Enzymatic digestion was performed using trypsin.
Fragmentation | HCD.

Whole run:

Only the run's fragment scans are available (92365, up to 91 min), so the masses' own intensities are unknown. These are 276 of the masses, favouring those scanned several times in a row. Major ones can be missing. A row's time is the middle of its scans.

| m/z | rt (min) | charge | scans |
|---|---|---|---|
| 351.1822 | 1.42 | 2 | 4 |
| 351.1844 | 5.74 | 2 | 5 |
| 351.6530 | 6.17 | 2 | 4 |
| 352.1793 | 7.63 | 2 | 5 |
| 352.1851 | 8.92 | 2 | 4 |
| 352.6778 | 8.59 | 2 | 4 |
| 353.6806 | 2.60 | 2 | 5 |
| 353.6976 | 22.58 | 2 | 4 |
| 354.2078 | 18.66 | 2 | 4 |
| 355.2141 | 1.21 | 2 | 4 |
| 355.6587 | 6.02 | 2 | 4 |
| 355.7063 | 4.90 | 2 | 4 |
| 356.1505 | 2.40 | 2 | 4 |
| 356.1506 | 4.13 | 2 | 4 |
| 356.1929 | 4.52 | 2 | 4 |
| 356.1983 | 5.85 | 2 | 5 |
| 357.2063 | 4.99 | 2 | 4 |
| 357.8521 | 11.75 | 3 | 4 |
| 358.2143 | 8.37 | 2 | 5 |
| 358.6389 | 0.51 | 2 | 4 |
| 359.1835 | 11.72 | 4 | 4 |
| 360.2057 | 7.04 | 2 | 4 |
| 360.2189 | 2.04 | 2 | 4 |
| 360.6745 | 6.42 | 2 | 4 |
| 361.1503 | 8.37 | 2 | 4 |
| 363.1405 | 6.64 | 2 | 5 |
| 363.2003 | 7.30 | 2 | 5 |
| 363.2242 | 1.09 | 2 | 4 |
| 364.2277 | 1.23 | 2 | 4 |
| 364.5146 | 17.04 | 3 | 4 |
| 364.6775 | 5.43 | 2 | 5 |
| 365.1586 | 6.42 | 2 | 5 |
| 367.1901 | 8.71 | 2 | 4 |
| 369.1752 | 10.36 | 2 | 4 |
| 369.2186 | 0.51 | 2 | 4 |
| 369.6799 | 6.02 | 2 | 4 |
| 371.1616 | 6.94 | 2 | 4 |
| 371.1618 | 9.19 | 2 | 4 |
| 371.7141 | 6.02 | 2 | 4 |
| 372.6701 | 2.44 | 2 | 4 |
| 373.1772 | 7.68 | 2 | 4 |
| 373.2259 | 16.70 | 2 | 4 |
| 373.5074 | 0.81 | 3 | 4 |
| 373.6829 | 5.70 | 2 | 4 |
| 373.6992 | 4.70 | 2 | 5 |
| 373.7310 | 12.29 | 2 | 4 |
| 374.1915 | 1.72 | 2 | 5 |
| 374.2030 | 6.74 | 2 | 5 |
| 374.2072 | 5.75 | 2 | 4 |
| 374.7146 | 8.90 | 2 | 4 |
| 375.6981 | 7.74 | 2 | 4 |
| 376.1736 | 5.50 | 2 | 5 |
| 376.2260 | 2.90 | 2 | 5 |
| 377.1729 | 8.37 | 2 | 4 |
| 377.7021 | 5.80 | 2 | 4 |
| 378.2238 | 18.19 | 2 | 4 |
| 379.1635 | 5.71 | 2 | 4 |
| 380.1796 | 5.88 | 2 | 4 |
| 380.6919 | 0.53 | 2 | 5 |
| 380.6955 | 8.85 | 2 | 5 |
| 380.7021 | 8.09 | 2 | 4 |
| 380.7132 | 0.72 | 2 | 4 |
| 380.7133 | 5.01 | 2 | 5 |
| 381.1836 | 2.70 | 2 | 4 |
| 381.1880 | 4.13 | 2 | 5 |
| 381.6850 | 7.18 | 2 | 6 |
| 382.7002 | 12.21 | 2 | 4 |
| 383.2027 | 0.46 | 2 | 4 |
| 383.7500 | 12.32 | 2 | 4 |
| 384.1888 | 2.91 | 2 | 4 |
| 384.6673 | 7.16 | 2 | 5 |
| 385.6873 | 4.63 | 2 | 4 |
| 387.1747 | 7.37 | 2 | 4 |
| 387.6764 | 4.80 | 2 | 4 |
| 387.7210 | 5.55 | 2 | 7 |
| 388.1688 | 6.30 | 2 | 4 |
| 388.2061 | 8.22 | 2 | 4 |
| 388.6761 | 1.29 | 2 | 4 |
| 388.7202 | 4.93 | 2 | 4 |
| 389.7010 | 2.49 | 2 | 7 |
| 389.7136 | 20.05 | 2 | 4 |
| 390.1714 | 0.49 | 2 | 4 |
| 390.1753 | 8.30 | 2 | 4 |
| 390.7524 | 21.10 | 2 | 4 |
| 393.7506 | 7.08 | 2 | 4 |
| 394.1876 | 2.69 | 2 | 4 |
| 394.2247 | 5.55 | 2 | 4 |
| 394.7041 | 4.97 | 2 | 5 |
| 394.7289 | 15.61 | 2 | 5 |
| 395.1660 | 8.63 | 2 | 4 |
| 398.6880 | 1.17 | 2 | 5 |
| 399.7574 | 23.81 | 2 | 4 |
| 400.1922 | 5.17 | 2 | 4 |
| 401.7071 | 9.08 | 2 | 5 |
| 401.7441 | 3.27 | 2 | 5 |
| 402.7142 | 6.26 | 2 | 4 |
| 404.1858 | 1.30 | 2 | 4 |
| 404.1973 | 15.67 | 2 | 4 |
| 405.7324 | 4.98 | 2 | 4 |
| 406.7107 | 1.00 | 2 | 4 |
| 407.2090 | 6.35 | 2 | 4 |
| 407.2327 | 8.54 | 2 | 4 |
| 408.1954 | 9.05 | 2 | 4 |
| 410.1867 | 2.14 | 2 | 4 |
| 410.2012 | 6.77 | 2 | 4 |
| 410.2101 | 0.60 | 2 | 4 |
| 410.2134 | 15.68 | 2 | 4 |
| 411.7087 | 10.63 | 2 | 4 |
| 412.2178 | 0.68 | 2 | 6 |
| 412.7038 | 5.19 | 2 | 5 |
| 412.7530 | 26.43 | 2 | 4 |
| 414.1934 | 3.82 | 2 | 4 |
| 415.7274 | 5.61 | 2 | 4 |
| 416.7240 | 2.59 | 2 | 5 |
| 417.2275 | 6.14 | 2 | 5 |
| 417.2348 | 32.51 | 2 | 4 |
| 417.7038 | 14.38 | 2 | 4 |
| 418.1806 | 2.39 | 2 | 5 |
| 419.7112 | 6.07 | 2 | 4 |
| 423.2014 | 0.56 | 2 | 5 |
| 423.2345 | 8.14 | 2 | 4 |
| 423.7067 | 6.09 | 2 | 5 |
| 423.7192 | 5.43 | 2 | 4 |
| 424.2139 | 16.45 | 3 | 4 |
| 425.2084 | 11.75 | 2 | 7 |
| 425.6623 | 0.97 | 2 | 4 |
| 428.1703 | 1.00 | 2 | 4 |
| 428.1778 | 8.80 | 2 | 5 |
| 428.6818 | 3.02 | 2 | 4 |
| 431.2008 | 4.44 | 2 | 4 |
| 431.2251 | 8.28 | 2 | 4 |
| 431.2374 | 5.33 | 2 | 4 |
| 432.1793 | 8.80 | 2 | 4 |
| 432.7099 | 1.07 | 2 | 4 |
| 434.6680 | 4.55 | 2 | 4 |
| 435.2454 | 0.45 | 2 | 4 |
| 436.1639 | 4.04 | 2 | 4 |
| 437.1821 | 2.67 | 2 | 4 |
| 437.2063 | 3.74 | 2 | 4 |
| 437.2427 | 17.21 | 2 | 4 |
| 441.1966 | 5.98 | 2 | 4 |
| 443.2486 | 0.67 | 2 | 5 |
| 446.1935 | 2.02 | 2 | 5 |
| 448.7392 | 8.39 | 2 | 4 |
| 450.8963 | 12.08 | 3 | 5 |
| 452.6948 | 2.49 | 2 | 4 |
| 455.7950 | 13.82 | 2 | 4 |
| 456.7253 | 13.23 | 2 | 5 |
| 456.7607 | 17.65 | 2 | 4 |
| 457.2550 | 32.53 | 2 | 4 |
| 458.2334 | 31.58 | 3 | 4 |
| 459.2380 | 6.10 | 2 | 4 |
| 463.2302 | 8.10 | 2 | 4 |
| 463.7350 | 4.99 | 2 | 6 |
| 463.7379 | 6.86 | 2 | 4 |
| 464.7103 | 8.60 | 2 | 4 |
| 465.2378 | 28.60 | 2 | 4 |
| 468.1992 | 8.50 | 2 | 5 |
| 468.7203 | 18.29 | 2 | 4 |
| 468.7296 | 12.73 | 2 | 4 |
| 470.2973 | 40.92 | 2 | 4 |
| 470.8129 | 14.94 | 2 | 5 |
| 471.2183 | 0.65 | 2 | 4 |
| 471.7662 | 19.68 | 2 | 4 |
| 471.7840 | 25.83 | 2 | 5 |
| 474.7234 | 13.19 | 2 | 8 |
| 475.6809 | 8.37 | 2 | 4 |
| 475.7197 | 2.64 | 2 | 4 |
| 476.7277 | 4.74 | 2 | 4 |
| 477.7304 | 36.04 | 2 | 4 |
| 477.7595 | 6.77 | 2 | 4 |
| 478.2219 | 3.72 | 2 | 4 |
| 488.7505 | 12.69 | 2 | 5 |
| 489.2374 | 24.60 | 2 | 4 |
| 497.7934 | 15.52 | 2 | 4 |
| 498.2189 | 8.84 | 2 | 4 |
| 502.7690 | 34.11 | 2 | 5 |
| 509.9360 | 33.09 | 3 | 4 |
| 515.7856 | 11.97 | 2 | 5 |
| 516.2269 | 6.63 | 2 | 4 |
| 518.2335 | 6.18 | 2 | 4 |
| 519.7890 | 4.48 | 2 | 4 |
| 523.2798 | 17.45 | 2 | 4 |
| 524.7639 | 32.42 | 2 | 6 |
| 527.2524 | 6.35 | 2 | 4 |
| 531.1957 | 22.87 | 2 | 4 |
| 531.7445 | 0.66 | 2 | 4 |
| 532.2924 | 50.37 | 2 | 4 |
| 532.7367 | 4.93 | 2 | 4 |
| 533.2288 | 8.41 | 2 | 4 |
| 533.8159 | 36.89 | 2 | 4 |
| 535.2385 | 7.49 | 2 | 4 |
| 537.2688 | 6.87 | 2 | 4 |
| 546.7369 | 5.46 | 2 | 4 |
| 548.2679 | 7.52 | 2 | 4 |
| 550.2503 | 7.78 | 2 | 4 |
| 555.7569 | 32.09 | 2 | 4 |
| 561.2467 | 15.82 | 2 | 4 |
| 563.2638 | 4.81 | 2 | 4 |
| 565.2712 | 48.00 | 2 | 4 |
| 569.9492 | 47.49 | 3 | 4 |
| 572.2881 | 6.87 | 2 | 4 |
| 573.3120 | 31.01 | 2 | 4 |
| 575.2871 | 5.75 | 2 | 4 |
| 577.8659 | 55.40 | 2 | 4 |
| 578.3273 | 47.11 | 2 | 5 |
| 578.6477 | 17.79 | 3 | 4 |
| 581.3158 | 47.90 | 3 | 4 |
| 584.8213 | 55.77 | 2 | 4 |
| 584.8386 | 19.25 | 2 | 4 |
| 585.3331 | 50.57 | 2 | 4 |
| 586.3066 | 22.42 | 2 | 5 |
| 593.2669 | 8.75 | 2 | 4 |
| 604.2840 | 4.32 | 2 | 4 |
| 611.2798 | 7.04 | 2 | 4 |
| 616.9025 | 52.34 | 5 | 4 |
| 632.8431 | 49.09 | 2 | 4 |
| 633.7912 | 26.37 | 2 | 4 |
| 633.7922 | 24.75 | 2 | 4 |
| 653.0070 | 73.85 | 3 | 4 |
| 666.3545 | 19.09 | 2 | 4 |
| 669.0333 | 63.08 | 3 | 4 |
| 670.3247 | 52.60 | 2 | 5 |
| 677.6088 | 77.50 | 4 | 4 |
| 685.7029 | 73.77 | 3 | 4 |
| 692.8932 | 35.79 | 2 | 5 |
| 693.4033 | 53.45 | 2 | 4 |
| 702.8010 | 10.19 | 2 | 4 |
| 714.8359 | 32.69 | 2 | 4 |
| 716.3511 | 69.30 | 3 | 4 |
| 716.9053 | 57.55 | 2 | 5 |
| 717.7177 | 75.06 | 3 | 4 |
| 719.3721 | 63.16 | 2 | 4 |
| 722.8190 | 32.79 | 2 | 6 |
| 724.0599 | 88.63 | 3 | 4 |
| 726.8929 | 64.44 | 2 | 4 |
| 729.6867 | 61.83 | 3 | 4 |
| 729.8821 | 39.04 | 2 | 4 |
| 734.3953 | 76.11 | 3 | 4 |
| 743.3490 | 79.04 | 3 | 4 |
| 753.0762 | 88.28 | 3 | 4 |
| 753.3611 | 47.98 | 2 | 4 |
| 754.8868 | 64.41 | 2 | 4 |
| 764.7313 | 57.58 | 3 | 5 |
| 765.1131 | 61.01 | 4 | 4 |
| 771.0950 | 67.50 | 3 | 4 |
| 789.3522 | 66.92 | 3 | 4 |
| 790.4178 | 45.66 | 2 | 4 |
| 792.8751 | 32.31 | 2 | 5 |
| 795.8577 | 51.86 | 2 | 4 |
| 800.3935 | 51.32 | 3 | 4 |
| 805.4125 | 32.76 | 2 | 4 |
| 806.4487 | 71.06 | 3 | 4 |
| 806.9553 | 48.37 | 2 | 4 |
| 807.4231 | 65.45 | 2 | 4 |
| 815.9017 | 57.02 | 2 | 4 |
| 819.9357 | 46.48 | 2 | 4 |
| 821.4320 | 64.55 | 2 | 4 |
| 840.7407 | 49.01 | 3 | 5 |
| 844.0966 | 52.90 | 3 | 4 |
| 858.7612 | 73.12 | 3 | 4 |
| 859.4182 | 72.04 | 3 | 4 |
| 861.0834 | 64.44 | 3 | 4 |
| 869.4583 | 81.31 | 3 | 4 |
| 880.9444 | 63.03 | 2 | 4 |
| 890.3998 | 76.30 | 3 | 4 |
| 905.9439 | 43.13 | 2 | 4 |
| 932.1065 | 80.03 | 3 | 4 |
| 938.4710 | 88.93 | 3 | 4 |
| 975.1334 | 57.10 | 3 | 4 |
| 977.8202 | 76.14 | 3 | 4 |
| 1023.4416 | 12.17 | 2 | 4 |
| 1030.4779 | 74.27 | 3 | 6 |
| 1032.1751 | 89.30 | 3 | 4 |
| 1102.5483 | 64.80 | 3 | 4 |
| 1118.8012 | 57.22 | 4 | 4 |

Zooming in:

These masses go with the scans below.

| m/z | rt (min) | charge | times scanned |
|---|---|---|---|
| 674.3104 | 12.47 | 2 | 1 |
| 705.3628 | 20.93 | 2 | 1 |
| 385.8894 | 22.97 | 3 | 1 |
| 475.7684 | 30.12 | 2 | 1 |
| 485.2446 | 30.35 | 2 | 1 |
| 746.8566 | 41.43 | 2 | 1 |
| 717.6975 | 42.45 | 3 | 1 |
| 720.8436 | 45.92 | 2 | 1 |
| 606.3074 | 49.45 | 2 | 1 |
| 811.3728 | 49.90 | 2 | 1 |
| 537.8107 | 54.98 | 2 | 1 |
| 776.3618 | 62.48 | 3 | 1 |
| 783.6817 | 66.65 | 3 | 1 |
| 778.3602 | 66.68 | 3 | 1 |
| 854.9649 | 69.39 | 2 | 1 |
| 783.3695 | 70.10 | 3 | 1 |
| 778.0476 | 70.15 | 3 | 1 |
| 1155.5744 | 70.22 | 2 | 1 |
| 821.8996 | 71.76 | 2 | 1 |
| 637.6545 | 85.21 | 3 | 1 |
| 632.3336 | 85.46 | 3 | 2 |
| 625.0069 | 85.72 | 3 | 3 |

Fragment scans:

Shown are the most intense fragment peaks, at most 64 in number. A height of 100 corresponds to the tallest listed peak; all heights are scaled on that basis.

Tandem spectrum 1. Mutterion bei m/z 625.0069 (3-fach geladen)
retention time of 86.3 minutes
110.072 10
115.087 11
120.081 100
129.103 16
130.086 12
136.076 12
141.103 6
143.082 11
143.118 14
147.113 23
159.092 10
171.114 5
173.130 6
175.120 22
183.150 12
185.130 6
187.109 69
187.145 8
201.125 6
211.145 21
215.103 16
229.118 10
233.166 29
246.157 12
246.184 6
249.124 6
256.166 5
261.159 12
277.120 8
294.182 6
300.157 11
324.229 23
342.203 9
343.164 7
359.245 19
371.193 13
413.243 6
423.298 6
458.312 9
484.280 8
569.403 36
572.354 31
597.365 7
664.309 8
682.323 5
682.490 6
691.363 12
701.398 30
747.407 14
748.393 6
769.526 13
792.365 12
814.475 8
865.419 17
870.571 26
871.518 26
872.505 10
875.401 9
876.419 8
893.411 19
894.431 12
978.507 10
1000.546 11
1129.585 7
Candidates, best first:
1) AALDLLFEEGLENVIAR 99%
Marked peaks:
m/z 115.087: a2
m/z 120.081: imm. F
m/z 143.082: b2
m/z 175.120: y1
m/z 246.157: y2
m/z 256.166: b3
m/z 300.157: ALD internal
m/z 342.203: LDL internal
m/z 343.164: ENV internal
m/z 359.245: y3
m/z 371.193: b4
m/z 413.243: ALDL internal
m/z 458.312: y4
m/z 484.280: b5
m/z 572.354: y5
m/z 597.365: b6
m/z 701.398: y6
m/z 814.475: y7
m/z 1000.546: y9
m/z 1129.585: y10

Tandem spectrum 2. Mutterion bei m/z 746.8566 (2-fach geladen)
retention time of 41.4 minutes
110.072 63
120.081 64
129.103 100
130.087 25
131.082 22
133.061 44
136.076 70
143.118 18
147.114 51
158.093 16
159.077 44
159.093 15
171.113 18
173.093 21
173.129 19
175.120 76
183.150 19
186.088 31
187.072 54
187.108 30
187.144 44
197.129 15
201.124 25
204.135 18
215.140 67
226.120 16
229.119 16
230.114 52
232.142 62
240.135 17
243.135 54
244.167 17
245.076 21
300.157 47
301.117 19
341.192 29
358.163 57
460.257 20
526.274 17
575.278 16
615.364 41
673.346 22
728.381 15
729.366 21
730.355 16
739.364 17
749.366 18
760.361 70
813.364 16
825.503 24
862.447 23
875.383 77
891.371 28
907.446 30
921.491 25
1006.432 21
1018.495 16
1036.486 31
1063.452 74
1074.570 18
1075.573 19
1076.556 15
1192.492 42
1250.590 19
Candidates, best first:
1) LEDVESFFGQHGK 99%
Marked peaks:
m/z 110.072: imm. H
m/z 120.081: imm. F
m/z 129.103: y1-H2O
m/z 130.087: y1-NH3
m/z 147.114: y1
m/z 187.108: y2-NH3
m/z 204.135: y2
m/z 215.140: a2
m/z 243.135: b2
m/z 341.192: y3
m/z 358.163: b3
m/z 526.274: y5
m/z 673.346: y6
m/z 907.446: y8
m/z 1036.486: y9
m/z 1250.590: y11

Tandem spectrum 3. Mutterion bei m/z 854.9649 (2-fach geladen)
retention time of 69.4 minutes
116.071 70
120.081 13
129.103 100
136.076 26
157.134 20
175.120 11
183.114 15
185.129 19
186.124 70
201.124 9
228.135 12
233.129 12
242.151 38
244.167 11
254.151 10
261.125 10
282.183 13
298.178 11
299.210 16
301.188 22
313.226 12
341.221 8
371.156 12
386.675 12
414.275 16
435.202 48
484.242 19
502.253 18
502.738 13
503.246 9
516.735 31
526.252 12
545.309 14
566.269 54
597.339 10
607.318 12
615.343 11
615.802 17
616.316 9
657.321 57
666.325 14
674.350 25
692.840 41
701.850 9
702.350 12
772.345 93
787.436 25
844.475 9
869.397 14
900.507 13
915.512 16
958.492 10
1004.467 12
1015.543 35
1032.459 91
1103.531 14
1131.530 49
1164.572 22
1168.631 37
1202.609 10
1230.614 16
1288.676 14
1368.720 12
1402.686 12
Candidates, best first:
1) AIGVAEPLSVFVDTYK 75%
2) none of these 25%
Marked peaks:
m/z 120.081: imm. F
m/z 129.103: y1-H2O
m/z 136.076: imm. Y
m/z 157.134: a2
m/z 185.129: b2
m/z 242.151: b3
m/z 313.226: a4
m/z 341.221: b4
m/z 526.252: y4
m/z 958.492: y8
m/z 1168.631: y10
m/z 1368.720: y12

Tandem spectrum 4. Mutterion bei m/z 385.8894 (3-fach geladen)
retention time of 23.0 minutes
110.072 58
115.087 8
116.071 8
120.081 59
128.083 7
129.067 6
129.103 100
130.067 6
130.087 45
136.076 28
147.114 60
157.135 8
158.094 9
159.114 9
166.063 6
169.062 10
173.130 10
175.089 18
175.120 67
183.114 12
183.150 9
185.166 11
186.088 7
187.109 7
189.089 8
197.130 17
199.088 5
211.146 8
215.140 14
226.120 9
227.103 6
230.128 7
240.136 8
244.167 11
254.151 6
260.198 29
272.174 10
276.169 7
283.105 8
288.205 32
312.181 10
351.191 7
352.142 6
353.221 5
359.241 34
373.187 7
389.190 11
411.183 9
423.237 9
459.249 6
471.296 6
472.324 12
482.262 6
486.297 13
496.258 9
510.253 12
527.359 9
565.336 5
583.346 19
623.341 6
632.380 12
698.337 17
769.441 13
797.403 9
Candidates, best first:
1) VSTVHAMAVLK 85%
2) none of these 15%
Marked peaks:
m/z 110.072: imm. H
m/z 129.103: y1-H2O
m/z 130.087: y1-NH3
m/z 147.114: y1
m/z 159.114: a2
m/z 187.109: b2
m/z 260.198: y2
m/z 411.183: HAMA internal
m/z 632.380: y6
m/z 769.441: y7
m/z 797.403: b8

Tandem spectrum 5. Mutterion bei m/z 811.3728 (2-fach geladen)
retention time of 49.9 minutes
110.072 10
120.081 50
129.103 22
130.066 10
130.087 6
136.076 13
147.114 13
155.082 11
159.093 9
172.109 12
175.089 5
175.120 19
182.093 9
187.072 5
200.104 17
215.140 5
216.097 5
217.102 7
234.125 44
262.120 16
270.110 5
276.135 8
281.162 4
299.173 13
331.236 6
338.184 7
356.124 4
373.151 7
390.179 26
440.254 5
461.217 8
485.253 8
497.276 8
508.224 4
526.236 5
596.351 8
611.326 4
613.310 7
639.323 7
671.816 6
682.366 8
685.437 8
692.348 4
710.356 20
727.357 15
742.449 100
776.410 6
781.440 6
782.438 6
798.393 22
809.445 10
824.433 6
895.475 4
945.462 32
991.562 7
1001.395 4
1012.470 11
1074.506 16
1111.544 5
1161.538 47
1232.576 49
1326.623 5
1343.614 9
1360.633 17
Candidates, best first:
1) NFQASEFANQFYR 99%
Marked peaks:
m/z 120.081: imm. F
m/z 136.076: imm. Y
m/z 172.109: QA-CO internal
m/z 175.120: y1
m/z 200.104: QA internal
m/z 234.125: a2
m/z 262.120: b2
m/z 276.135: FQ internal
m/z 338.184: y2
m/z 373.151: b3-NH3
m/z 390.179: b3
m/z 461.217: b4
m/z 485.253: y3
m/z 613.310: y4
m/z 671.816: y11-H2O++
m/z 727.357: y5
m/z 798.393: y6
m/z 945.462: y7
m/z 1074.506: y8
m/z 1161.538: y9
m/z 1232.576: y10
m/z 1343.614: y11-NH3
m/z 1360.633: y11

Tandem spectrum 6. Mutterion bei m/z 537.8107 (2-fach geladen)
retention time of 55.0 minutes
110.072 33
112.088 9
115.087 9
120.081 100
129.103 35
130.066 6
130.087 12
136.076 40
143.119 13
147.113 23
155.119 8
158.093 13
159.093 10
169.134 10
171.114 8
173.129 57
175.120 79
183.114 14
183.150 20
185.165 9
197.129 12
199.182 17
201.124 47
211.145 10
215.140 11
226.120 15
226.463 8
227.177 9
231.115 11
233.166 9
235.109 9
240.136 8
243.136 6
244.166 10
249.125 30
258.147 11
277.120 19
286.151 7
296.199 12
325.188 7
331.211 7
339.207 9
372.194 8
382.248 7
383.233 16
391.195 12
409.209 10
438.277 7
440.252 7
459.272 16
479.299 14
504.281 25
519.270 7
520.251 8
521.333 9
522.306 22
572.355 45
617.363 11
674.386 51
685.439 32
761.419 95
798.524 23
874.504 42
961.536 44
Candidates, best first:
1) LSLSGLLTDR 50%
2) LSLSGILTDR 50%
Marked peaks under the best match:
m/z 112.088: imm. R-NH3
m/z 143.119: GL-CO internal
m/z 158.093: y1-NH3
m/z 171.114: GL internal
m/z 173.129: a2
m/z 175.120: y1
m/z 183.114: b2-H2O
m/z 197.129: LT-H2O internal
m/z 199.182: LL-CO internal
m/z 201.124: b2
m/z 215.140: LT internal
m/z 227.177: LL internal
m/z 240.136: LSG-H2O internal
m/z 258.147: LSG internal
m/z 296.199: b3-H2O
m/z 383.233: b4-H2O
m/z 391.195: y3
m/z 440.252: b5-H2O
m/z 504.281: y4
m/z 617.363: y5
m/z 674.386: y6
m/z 761.419: y7
m/z 874.504: y8
m/z 961.536: y9

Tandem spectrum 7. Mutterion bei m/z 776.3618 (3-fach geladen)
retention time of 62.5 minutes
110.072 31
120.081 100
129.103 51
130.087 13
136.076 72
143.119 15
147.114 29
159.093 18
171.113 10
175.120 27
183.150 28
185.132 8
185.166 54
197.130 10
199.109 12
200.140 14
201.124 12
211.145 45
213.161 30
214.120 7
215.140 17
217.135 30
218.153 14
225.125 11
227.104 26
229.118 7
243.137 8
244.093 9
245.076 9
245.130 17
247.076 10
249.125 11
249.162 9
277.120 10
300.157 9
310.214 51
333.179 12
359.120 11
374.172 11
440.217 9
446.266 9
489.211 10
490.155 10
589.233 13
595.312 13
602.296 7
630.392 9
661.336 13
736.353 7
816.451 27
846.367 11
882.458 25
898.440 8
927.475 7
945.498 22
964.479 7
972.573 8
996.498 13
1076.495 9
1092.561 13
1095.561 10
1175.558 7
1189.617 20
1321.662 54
Candidates, best first:
1) VNQM(+15.99)IEDYEPFEGEALLDAK 99%
Marked peaks:
m/z 120.081: imm. F
m/z 129.103: y1-H2O
m/z 130.087: y1-NH3
m/z 136.076: imm. Y
m/z 147.114: y1
m/z 200.140: y2-H2O
m/z 201.124: y2-NH3
m/z 214.120: b2
m/z 218.153: y2
m/z 300.157: LDA internal
m/z 333.179: y3
m/z 374.172: EPF internal
m/z 446.266: y4
m/z 489.211: b4
m/z 595.312: y11++
m/z 602.296: b5
m/z 630.392: y6
m/z 816.451: y8
m/z 846.367: b7
m/z 927.475: y9-H2O
m/z 945.498: y9
m/z 1092.561: y10
m/z 1189.617: y11

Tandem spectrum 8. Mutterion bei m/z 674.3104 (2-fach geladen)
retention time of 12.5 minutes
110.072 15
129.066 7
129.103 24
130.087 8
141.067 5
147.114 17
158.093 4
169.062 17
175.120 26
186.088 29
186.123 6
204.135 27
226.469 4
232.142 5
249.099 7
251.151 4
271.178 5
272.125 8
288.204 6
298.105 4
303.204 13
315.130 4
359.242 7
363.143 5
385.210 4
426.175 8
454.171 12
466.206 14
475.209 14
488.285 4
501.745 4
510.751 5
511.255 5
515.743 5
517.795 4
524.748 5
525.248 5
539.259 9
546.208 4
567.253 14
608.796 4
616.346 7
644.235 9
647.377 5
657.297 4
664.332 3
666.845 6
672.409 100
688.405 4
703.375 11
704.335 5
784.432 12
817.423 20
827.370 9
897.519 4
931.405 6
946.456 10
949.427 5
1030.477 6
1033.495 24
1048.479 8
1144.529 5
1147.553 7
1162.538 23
Candidates, best first:
1) GQESENSQEALR 99%
Marked peaks:
m/z 158.093: a2
m/z 169.062: b2-NH3
m/z 175.120: y1
m/z 186.088: b2
m/z 271.178: y2-NH3
m/z 288.204: y2
m/z 298.105: b3-NH3
m/z 315.130: b3
m/z 359.242: y3
m/z 488.285: y4
m/z 616.346: y5
m/z 703.375: y6
m/z 817.423: y7
m/z 946.456: y8
m/z 1033.495: y9
m/z 1144.529: y10-H2O
m/z 1162.538: y10

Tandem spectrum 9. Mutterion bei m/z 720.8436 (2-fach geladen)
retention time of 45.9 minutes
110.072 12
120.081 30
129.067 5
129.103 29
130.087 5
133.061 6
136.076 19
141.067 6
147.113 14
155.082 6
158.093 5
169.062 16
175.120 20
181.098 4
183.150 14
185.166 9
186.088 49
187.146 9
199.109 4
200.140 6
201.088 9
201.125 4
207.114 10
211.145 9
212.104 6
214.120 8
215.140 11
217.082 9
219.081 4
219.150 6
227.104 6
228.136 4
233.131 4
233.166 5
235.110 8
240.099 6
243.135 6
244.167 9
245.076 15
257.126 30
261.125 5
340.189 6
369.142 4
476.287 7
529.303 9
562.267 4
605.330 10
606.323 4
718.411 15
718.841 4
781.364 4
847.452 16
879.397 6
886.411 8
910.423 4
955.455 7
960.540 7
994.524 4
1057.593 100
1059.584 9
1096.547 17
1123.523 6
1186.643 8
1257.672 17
Candidates, best first:
1) MSGNGEFIESLTR 90%
Marked peaks:
m/z 120.081: imm. F
m/z 158.093: y1-NH3
m/z 175.120: y1
m/z 219.081: b2
m/z 476.287: y4
m/z 605.330: y5
m/z 718.411: y6
m/z 994.524: y8

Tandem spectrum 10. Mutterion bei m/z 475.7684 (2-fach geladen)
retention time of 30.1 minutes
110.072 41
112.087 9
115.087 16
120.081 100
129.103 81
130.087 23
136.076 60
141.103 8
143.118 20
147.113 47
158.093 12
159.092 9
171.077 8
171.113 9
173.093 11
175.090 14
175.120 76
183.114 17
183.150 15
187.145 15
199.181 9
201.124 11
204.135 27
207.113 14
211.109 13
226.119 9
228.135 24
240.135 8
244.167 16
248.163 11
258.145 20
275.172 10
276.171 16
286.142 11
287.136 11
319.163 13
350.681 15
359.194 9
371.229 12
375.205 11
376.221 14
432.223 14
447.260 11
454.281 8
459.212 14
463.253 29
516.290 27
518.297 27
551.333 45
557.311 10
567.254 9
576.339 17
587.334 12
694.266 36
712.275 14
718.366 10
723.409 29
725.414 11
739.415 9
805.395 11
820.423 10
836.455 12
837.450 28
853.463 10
Candidates, best first:
1) INFLSTQK 98%
Marked peaks:
m/z 120.081: imm. F
m/z 129.103: y1-H2O
m/z 130.087: y1-NH3
m/z 147.113: y1
m/z 211.109: b2-NH3
m/z 228.135: b2
m/z 258.145: y2-NH3
m/z 275.172: y2
m/z 359.194: y3-NH3
m/z 375.205: b3
m/z 376.221: y3
m/z 463.253: y4
m/z 557.311: b5-H2O
m/z 576.339: y5
m/z 723.409: y6
m/z 820.423: y7-NH3
m/z 837.450: y7

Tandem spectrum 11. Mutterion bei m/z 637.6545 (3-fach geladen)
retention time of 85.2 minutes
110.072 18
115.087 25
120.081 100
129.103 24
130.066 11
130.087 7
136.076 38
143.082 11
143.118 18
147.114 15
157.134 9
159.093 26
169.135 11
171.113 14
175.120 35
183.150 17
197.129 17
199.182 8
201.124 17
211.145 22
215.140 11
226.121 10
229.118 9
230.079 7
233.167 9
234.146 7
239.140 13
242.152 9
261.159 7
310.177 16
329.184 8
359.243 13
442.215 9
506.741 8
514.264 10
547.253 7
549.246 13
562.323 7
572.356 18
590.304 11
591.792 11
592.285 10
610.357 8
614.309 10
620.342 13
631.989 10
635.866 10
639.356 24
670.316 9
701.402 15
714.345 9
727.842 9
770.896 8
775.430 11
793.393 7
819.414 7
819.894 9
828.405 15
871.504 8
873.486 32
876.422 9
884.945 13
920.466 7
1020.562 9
Compared with scan 1, this peptide measures about 37.94 Da heavier. The peaks in common include scan 1's b2, y1, y3, y5 and y6.
Candidates, best first:
1) AALDLLFEEGLENVIAR with a calcium ion in place of two protons (+37.947 Da); the site is not settled 90%
Marked peaks:
m/z 115.087: a2
m/z 120.081: imm. F
m/z 143.082: b2
m/z 175.120: y1
m/z 359.243: y3
m/z 572.356: y5
m/z 590.304: y15+++
m/z 631.989: p-NH3+++
m/z 701.402: y6
m/z 714.345: y12++
m/z 770.896: y13++
m/z 819.414: y14-H2O++
m/z 819.894: y14-NH3++
m/z 828.405: y14++
m/z 871.504: y8
m/z 873.486: b8
m/z 876.422: y15-NH3++
m/z 884.945: y15++
m/z 920.466: y16++

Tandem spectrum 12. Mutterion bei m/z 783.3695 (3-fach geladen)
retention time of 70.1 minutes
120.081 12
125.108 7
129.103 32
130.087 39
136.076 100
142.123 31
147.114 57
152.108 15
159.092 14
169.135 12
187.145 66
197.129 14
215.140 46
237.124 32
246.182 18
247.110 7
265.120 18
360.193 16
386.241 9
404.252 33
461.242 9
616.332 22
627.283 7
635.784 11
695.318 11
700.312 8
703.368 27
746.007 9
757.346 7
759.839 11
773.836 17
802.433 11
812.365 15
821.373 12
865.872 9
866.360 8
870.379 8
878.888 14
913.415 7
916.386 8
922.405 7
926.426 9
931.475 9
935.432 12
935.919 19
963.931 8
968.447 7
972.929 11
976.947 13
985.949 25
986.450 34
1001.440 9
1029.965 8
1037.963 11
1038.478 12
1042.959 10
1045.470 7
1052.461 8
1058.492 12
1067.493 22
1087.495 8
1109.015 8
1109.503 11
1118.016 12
Candidates, best first:
1) LTYTLDEIEGPFEVSPDGTVK with a potassium ion in place of a proton (+37.956 Da) (unlocalised) 90%
Marked peaks:
m/z 120.081: imm. F
m/z 129.103: y1-H2O
m/z 130.087: y1-NH3
m/z 136.076: imm. Y
m/z 147.114: y1
m/z 187.145: a2
m/z 197.129: b2-H2O
m/z 215.140: b2
m/z 237.124: TY-CO internal
m/z 246.182: y2
m/z 247.110: TY-H2O internal
m/z 265.120: TY internal
m/z 360.193: b3-H2O
m/z 386.241: y4-H2O
m/z 404.252: y4
m/z 461.242: b4-H2O
m/z 616.332: y6
m/z 700.312: y13++
m/z 703.368: y7
m/z 802.433: y8
m/z 812.365: y15-H2O++
m/z 821.373: y15++
m/z 870.379: y16-NH3++
m/z 878.888: y16++
m/z 926.426: y17-H2O++
m/z 931.475: y9
m/z 935.432: y17++
m/z 976.947: y18-H2O++
m/z 985.949: y18++
m/z 986.450: y18++ isotope
m/z 1058.492: y19-H2O++
m/z 1067.493: y19++
m/z 1109.015: y20-H2O++
m/z 1109.503: y20-NH3++
m/z 1118.016: y20++

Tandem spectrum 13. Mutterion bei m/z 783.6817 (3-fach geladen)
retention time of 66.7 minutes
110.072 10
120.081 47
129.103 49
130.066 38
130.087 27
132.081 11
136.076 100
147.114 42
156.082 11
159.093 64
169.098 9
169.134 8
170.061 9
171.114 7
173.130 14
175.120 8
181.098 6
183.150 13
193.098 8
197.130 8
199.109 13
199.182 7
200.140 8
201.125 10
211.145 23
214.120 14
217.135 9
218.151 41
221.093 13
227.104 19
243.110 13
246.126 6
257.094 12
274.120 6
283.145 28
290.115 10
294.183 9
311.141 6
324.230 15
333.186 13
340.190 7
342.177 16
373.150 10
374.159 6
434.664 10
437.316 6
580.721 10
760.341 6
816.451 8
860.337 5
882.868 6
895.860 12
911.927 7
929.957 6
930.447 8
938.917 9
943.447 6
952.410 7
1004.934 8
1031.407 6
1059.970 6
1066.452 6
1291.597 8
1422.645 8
Candidates, best first:
1) VNQMIEDYEPFEGEALLDAK + a potassium ion in place of a proton (+37.956 Da) (site open) 40%
2) none of these 60%
Marked peaks:
m/z 120.081: imm. F
m/z 129.103: y1-H2O
m/z 130.087: y1-NH3
m/z 136.076: imm. Y
m/z 147.114: y1
m/z 200.140: y2-H2O
m/z 201.125: y2-NH3
m/z 214.120: b2
m/z 218.151: y2
m/z 342.177: b3
m/z 816.451: y8
m/z 938.917: y16++
m/z 1031.407: b8
m/z 1059.970: y18-NH3++

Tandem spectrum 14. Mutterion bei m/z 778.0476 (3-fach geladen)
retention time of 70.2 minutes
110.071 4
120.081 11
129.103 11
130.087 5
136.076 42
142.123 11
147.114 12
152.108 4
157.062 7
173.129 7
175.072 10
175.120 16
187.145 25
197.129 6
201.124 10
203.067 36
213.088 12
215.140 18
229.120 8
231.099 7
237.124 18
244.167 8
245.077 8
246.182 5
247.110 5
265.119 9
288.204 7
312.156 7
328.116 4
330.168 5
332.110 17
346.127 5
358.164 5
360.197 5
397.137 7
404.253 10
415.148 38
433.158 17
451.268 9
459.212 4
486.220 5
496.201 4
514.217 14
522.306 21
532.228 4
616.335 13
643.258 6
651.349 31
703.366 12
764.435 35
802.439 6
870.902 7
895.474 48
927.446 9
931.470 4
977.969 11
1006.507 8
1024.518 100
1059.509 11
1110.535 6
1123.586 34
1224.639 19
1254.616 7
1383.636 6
Compared with scan 12, this peptide measures about 15.97 Da lighter. Recurring here: scan 12's b2, y1, y2, y4, y6, y7 and y8. Moved by the same mass, divided by the ion's charge: that scan's y16++ to 870.902, y17++ to 927.446, y18++ to 977.969, y19++ to 1059.509.
Candidates, best first:
1) LTYTLDEIEGPFEVSPDGTVK, carrying a sodium ion in place of a proton (+21.982 Da) at an undetermined site 90%
Marked peaks:
m/z 120.081: imm. F
m/z 129.103: y1-H2O
m/z 130.087: y1-NH3
m/z 136.076: imm. Y
m/z 147.114: y1
m/z 187.145: a2
m/z 197.129: b2-H2O
m/z 215.140: b2
m/z 246.182: y2
m/z 312.156: TLD-H2O internal
m/z 330.168: TLD internal
m/z 358.164: LDE internal
m/z 360.197: b3-H2O
m/z 404.253: y4
m/z 459.212: TLDE internal
m/z 616.335: y6
m/z 703.366: y7
m/z 802.439: y8
m/z 870.902: y16++
m/z 927.446: y17++
m/z 931.470: b8-H2O
m/z 977.969: y18++
m/z 1059.509: y19++
m/z 1254.616: y12
m/z 1383.636: y13

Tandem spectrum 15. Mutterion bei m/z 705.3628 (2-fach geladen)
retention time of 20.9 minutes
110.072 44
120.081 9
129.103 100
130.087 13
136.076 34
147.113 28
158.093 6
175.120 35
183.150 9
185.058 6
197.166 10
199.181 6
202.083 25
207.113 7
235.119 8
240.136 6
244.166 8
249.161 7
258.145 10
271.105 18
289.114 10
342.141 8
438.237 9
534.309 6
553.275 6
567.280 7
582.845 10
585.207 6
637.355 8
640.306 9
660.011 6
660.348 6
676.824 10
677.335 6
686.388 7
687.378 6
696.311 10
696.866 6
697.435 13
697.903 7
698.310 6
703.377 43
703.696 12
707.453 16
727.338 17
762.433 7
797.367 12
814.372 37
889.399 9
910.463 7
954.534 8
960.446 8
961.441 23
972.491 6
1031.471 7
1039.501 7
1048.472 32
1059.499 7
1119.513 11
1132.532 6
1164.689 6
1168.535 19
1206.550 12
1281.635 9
Candidates, best first:
1) KIEEITEEYQK 99%
Marked peaks:
m/z 129.103: y1-H2O
m/z 130.087: y1-NH3
m/z 136.076: imm. Y
m/z 147.113: y1
m/z 258.145: y2-NH3
m/z 438.237: y3
m/z 567.280: y4
m/z 696.311: y5
m/z 797.367: y6
m/z 910.463: y7
m/z 972.491: b8
m/z 1039.501: y8
m/z 1168.535: y9
m/z 1281.635: y10

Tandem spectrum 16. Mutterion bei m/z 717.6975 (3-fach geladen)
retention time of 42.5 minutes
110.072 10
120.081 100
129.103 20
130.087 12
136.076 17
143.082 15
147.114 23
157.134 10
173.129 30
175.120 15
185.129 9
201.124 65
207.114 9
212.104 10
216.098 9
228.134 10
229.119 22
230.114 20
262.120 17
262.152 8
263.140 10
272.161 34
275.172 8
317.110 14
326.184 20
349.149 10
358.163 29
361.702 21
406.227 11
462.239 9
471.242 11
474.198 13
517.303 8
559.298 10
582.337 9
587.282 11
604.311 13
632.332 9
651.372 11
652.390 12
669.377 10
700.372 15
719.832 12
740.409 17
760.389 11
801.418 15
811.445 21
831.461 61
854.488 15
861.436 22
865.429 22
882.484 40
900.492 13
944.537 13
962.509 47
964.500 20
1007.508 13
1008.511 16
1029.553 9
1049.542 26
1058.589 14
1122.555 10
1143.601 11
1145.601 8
Candidates, best first:
1) RLSPQSAAAFNFTQDELQK 99%
Marked peaks:
m/z 120.081: imm. F
m/z 129.103: y1-H2O
m/z 130.087: y1-NH3
m/z 147.114: y1
m/z 275.172: y2
m/z 326.184: b6-H2O++
m/z 358.163: DEL internal
m/z 361.702: b7-H2O++
m/z 406.227: b8++
m/z 517.303: y4
m/z 582.337: b5
m/z 632.332: y5
m/z 669.377: b6
m/z 740.409: b7
m/z 760.389: y6
m/z 811.445: b8
m/z 854.488: a9
m/z 861.436: y7
m/z 882.484: b9
m/z 1008.511: y8
m/z 1029.553: b10
m/z 1122.555: y9
m/z 1143.601: b11
Likely also present: AASFNIIPSSTGAAK, 2+, precursor 717.88. Ions: b2 143.082, b3 230.114, b6 604.311, y9 831.461, y11 1058.589

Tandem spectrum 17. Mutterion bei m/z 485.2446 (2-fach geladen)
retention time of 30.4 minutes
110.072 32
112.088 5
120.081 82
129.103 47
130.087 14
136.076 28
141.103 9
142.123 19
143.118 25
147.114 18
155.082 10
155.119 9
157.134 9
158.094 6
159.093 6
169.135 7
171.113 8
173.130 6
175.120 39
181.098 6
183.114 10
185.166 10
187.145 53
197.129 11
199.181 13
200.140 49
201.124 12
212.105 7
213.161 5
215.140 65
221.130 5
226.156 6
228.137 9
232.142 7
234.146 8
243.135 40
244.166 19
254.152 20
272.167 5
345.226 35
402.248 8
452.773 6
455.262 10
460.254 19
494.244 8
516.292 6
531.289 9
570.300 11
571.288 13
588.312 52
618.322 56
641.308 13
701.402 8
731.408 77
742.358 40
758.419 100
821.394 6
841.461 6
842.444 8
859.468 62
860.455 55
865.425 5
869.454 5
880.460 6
Candidates, best first:
1) NITFMTSR 65%
2) none of these 35%
Marked peaks:
m/z 112.088: imm. R-NH3
m/z 120.081: imm. F
m/z 158.094: y1-NH3
m/z 175.120: y1
m/z 200.140: a2
m/z 228.137: b2
m/z 494.244: y4
m/z 641.308: y5
m/z 742.358: y6

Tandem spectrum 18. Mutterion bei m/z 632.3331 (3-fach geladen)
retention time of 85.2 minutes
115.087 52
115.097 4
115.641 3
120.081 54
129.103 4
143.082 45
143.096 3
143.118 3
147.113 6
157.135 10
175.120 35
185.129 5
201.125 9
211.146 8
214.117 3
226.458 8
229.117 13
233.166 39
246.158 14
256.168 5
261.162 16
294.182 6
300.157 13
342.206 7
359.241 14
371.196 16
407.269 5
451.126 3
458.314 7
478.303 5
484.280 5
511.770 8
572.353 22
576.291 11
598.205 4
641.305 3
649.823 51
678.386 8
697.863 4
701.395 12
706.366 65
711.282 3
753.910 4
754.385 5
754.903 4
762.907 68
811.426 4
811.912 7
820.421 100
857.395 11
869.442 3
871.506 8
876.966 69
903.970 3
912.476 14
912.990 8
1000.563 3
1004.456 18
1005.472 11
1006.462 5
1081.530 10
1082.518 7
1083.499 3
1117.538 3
Compared with scan 1, this peptide measures about 21.98 Da heavier. Shared peaks include that scan's b4, b5, y1, y2, y3, y4, y5 and y6.
Candidates, best first:
1) AALDLLFEEGLENVIAR plus a sodium ion in place of a proton (+21.982 Da), site not determined 90%
Marked peaks:
m/z 115.087: a2
m/z 120.081: imm. F
m/z 143.082: b2
m/z 157.135: AL-CO internal
m/z 175.120: y1
m/z 185.129: AL internal
m/z 201.125: LD-CO internal
m/z 229.117: LD internal
m/z 233.166: LF-CO internal
m/z 246.158: y2
m/z 256.168: b3
m/z 261.162: LF internal
m/z 300.157: ALD internal
m/z 342.206: LDL internal
m/z 359.241: y3
m/z 371.196: b4
m/z 458.314: y4
m/z 484.280: b5
m/z 511.770: y9++
m/z 572.353: y5
m/z 576.291: y10++
m/z 641.305: y11-NH3++
m/z 649.823: y11++
m/z 697.863: y12-NH3++
m/z 701.395: y6
m/z 706.366: y12++
m/z 753.910: y13-H2O++
m/z 754.385: y13-NH3++
m/z 762.907: y13++
m/z 811.426: y14-H2O++
m/z 811.912: y14-NH3++
m/z 820.421: y14++
m/z 871.506: y8
m/z 876.966: y15++
m/z 903.970: y16-NH3++
m/z 912.476: y16++
m/z 1081.530: b10

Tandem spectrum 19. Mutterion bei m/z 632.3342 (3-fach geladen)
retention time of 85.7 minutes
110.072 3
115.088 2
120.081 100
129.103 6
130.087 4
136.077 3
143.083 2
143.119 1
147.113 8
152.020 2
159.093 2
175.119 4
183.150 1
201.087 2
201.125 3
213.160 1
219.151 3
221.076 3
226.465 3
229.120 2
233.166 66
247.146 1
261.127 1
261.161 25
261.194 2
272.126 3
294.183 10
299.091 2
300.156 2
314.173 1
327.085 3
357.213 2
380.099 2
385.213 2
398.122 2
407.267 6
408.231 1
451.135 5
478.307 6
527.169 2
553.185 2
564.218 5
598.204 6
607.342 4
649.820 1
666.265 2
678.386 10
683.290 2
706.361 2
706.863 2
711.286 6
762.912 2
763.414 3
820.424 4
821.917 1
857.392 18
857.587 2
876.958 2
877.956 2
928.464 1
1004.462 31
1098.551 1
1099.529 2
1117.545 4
Candidates, best first: unassigned

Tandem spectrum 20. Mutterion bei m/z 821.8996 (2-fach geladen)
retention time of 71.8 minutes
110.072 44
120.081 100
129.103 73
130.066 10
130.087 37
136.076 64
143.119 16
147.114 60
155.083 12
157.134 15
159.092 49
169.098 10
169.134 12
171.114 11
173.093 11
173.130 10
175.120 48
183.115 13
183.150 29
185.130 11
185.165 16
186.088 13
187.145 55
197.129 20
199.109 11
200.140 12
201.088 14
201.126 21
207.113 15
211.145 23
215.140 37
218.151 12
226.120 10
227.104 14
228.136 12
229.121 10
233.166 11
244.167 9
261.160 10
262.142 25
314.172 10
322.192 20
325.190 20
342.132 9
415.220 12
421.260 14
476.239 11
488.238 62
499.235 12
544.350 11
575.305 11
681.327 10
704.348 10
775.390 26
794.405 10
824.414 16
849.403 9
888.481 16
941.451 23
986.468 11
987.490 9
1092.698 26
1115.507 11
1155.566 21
Candidates, best first:
1) TLAEIEHFVDPEDK 99%
Marked peaks:
m/z 110.072: imm. H
m/z 120.081: imm. F
m/z 129.103: y1-H2O
m/z 130.087: y1-NH3
m/z 147.114: y1
m/z 187.145: a2
m/z 197.129: b2-H2O
m/z 215.140: b2
m/z 262.142: y2
m/z 314.172: LAE internal
m/z 342.132: DPE internal
m/z 415.220: b4
m/z 488.238: y4
m/z 499.235: HFVD internal
m/z 794.405: b7
m/z 849.403: y7
m/z 986.468: y8
m/z 1115.507: y9
m/z 1155.566: b10

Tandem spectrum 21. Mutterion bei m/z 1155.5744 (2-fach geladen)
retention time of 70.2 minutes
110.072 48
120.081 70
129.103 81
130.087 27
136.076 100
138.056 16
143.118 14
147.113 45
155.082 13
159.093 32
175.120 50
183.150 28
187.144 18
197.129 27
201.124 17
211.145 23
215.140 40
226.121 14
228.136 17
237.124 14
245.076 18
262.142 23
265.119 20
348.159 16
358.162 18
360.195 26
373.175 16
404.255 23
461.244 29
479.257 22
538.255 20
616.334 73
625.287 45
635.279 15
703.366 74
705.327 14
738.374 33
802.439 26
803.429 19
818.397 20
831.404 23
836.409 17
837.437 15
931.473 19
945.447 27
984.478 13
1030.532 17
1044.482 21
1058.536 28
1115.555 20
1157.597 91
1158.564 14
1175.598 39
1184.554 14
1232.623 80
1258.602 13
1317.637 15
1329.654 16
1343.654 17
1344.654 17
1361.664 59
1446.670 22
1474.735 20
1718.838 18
Compared with scan 14, this peptide measures about 21.99 Da lighter. Recurring here: scan 14's b2, y1, y4, y6, y7 and y8. Shifted by that mass: that scan's y13 to 1361.664.
Candidates, best first:
1) LTYTLDEIEGPFEVSPDGTVK 99%
Marked peaks:
m/z 120.081: imm. F
m/z 129.103: y1-H2O
m/z 130.087: y1-NH3
m/z 136.076: imm. Y
m/z 147.113: y1
m/z 155.082: GP internal
m/z 187.144: a2
m/z 197.129: b2-H2O
m/z 201.124: TV internal
m/z 215.140: b2
m/z 237.124: TY-CO internal
m/z 265.119: TY internal
m/z 358.162: LDE internal
m/z 360.195: b3-H2O
m/z 373.175: DGTV internal
m/z 404.255: y4
m/z 461.244: b4-H2O
m/z 479.257: b4
m/z 616.334: y6
m/z 703.366: y7
m/z 802.439: y8
m/z 818.397: b7-H2O
m/z 836.409: b7
m/z 931.473: y9
m/z 1157.597: y11-H2O
m/z 1158.564: y11-NH3
m/z 1175.598: y11
m/z 1232.623: b11
m/z 1343.654: y13-H2O
m/z 1344.654: y13-NH3
m/z 1361.664: y13
m/z 1474.735: y14
m/z 1718.838: y16

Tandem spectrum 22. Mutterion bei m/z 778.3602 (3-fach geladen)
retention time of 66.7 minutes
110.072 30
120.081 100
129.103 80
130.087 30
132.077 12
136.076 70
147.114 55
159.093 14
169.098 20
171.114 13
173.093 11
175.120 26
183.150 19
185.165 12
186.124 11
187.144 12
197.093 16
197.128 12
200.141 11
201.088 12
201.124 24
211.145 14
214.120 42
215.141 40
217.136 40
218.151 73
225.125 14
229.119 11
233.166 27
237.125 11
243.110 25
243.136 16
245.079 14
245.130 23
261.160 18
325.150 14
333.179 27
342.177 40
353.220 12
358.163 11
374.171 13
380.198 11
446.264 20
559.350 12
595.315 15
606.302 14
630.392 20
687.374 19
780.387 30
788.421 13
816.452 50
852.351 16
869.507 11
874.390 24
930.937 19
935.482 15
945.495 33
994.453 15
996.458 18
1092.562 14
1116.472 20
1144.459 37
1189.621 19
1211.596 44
Compared with scan 7, the neutral mass is about 6.00 Da heavier. Shared peaks include that scan's y3, y4, y6, y8, y9, y10, y11 and y11++.
Candidates, best first:
1) VNQMIEDYEPFEGEALLDAK and a sodium ion in place of a proton (+21.982 Da), position not fixed by the fragments 90%
Marked peaks:
m/z 120.081: imm. F
m/z 129.103: y1-H2O
m/z 130.087: y1-NH3
m/z 136.076: imm. Y
m/z 147.114: y1
m/z 173.093: EA-CO internal
m/z 186.124: a2
m/z 197.093: b2-NH3
m/z 200.141: y2-H2O
m/z 201.088: EA internal
m/z 201.124: y2-NH3
m/z 214.120: b2
m/z 215.141: IE-CO internal
m/z 217.136: PF-CO internal
m/z 218.151: y2
m/z 225.125: IE-H2O internal
m/z 229.119: LD internal
m/z 243.110: NQ internal
m/z 243.136: IE internal
m/z 245.079: ED internal
m/z 245.130: PF internal
m/z 325.150: b3-NH3
m/z 333.179: y3
m/z 342.177: b3
m/z 358.163: IED internal
m/z 374.171: PFE internal
m/z 446.264: y4
m/z 559.350: y5
m/z 595.315: y11++
m/z 630.392: y6
m/z 816.452: y8
m/z 874.390: y15++
m/z 930.937: y16++
m/z 945.495: y9
m/z 996.458: y17++
m/z 1092.562: y10
m/z 1116.472: a9
m/z 1144.459: b9
m/z 1189.621: y11

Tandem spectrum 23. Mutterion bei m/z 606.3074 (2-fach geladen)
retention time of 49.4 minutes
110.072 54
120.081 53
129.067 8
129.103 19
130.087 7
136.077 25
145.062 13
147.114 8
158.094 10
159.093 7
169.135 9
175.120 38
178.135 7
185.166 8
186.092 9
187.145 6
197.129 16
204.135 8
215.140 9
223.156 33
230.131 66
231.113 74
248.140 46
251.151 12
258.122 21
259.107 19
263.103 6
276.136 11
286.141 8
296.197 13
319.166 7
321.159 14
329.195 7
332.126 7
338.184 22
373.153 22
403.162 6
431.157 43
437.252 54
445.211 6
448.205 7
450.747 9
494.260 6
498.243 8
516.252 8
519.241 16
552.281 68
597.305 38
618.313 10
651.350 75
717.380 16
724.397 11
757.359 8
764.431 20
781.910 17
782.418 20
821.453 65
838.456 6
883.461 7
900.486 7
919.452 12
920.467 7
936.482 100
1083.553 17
Candidates, best first:
1) QFDGLVDVYR 98%
Marked peaks:
m/z 120.081: imm. F
m/z 136.077: imm. Y
m/z 158.094: y1-NH3
m/z 175.120: y1
m/z 248.140: a2
m/z 258.122: b2-H2O
m/z 259.107: b2-NH3
m/z 263.103: FD internal
m/z 276.136: b2
m/z 286.141: DGL internal
m/z 321.159: y2-NH3
m/z 338.184: y2
m/z 373.153: b3-H2O
m/z 431.157: b4-NH3
m/z 437.252: y3
m/z 552.281: y4
m/z 597.305: p-H2O++
m/z 651.350: y5
m/z 757.359: b7-H2O
m/z 764.431: y6
m/z 821.453: y7
m/z 919.452: y8-NH3
m/z 936.482: y8
m/z 1083.553: y9

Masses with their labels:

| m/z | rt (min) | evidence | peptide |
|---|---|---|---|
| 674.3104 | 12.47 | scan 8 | GQESENSQEALR |
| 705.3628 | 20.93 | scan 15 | KIEEITEEYQK |
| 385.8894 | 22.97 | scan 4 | VSTVHAMAVLK |
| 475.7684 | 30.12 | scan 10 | INFLSTQK |
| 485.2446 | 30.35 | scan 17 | NITFMTSR (uncertain) |
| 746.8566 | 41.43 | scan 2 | LEDVESFFGQHGK |
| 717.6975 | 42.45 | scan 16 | RLSPQSAAAFNFTQDELQK |
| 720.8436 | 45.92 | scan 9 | MSGNGEFIESLTR |
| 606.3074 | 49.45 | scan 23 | QFDGLVDVYR |
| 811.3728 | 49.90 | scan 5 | NFQASEFANQFYR |
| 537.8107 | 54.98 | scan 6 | LSLSGLLTDR (I or L uncertain) |
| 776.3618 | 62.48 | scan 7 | VNQM(+15.99)IEDYEPFEGEALLDAK |
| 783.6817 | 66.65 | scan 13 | VNQMIEDYEPFEGEALLDAK plus a potassium ion in place of a proton (+37.956 Da), site not determined (only a guess) |
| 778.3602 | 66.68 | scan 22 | VNQMIEDYEPFEGEALLDAK with a sodium ion in place of a proton (+21.982 Da); the site is not settled |
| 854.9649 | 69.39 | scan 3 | AIGVAEPLSVFVDTYK (uncertain) |
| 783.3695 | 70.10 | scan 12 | LTYTLDEIEGPFEVSPDGTVK plus a potassium ion in place of a proton (+37.956 Da), site not determined |
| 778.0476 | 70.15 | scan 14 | LTYTLDEIEGPFEVSPDGTVK and a sodium ion in place of a proton (+21.982 Da), position not fixed by the fragments |
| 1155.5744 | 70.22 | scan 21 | LTYTLDEIEGPFEVSPDGTVK |
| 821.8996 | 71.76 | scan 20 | TLAEIEHFVDPEDK |
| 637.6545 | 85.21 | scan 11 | AALDLLFEEGLENVIAR with a calcium ion in place of two protons (+37.947 Da); the site is not settled |
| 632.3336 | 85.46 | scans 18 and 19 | AALDLLFEEGLENVIAR plus a sodium ion in place of a proton (+21.982 Da), site not determined |
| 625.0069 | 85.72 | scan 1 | AALDLLFEEGLENVIAR |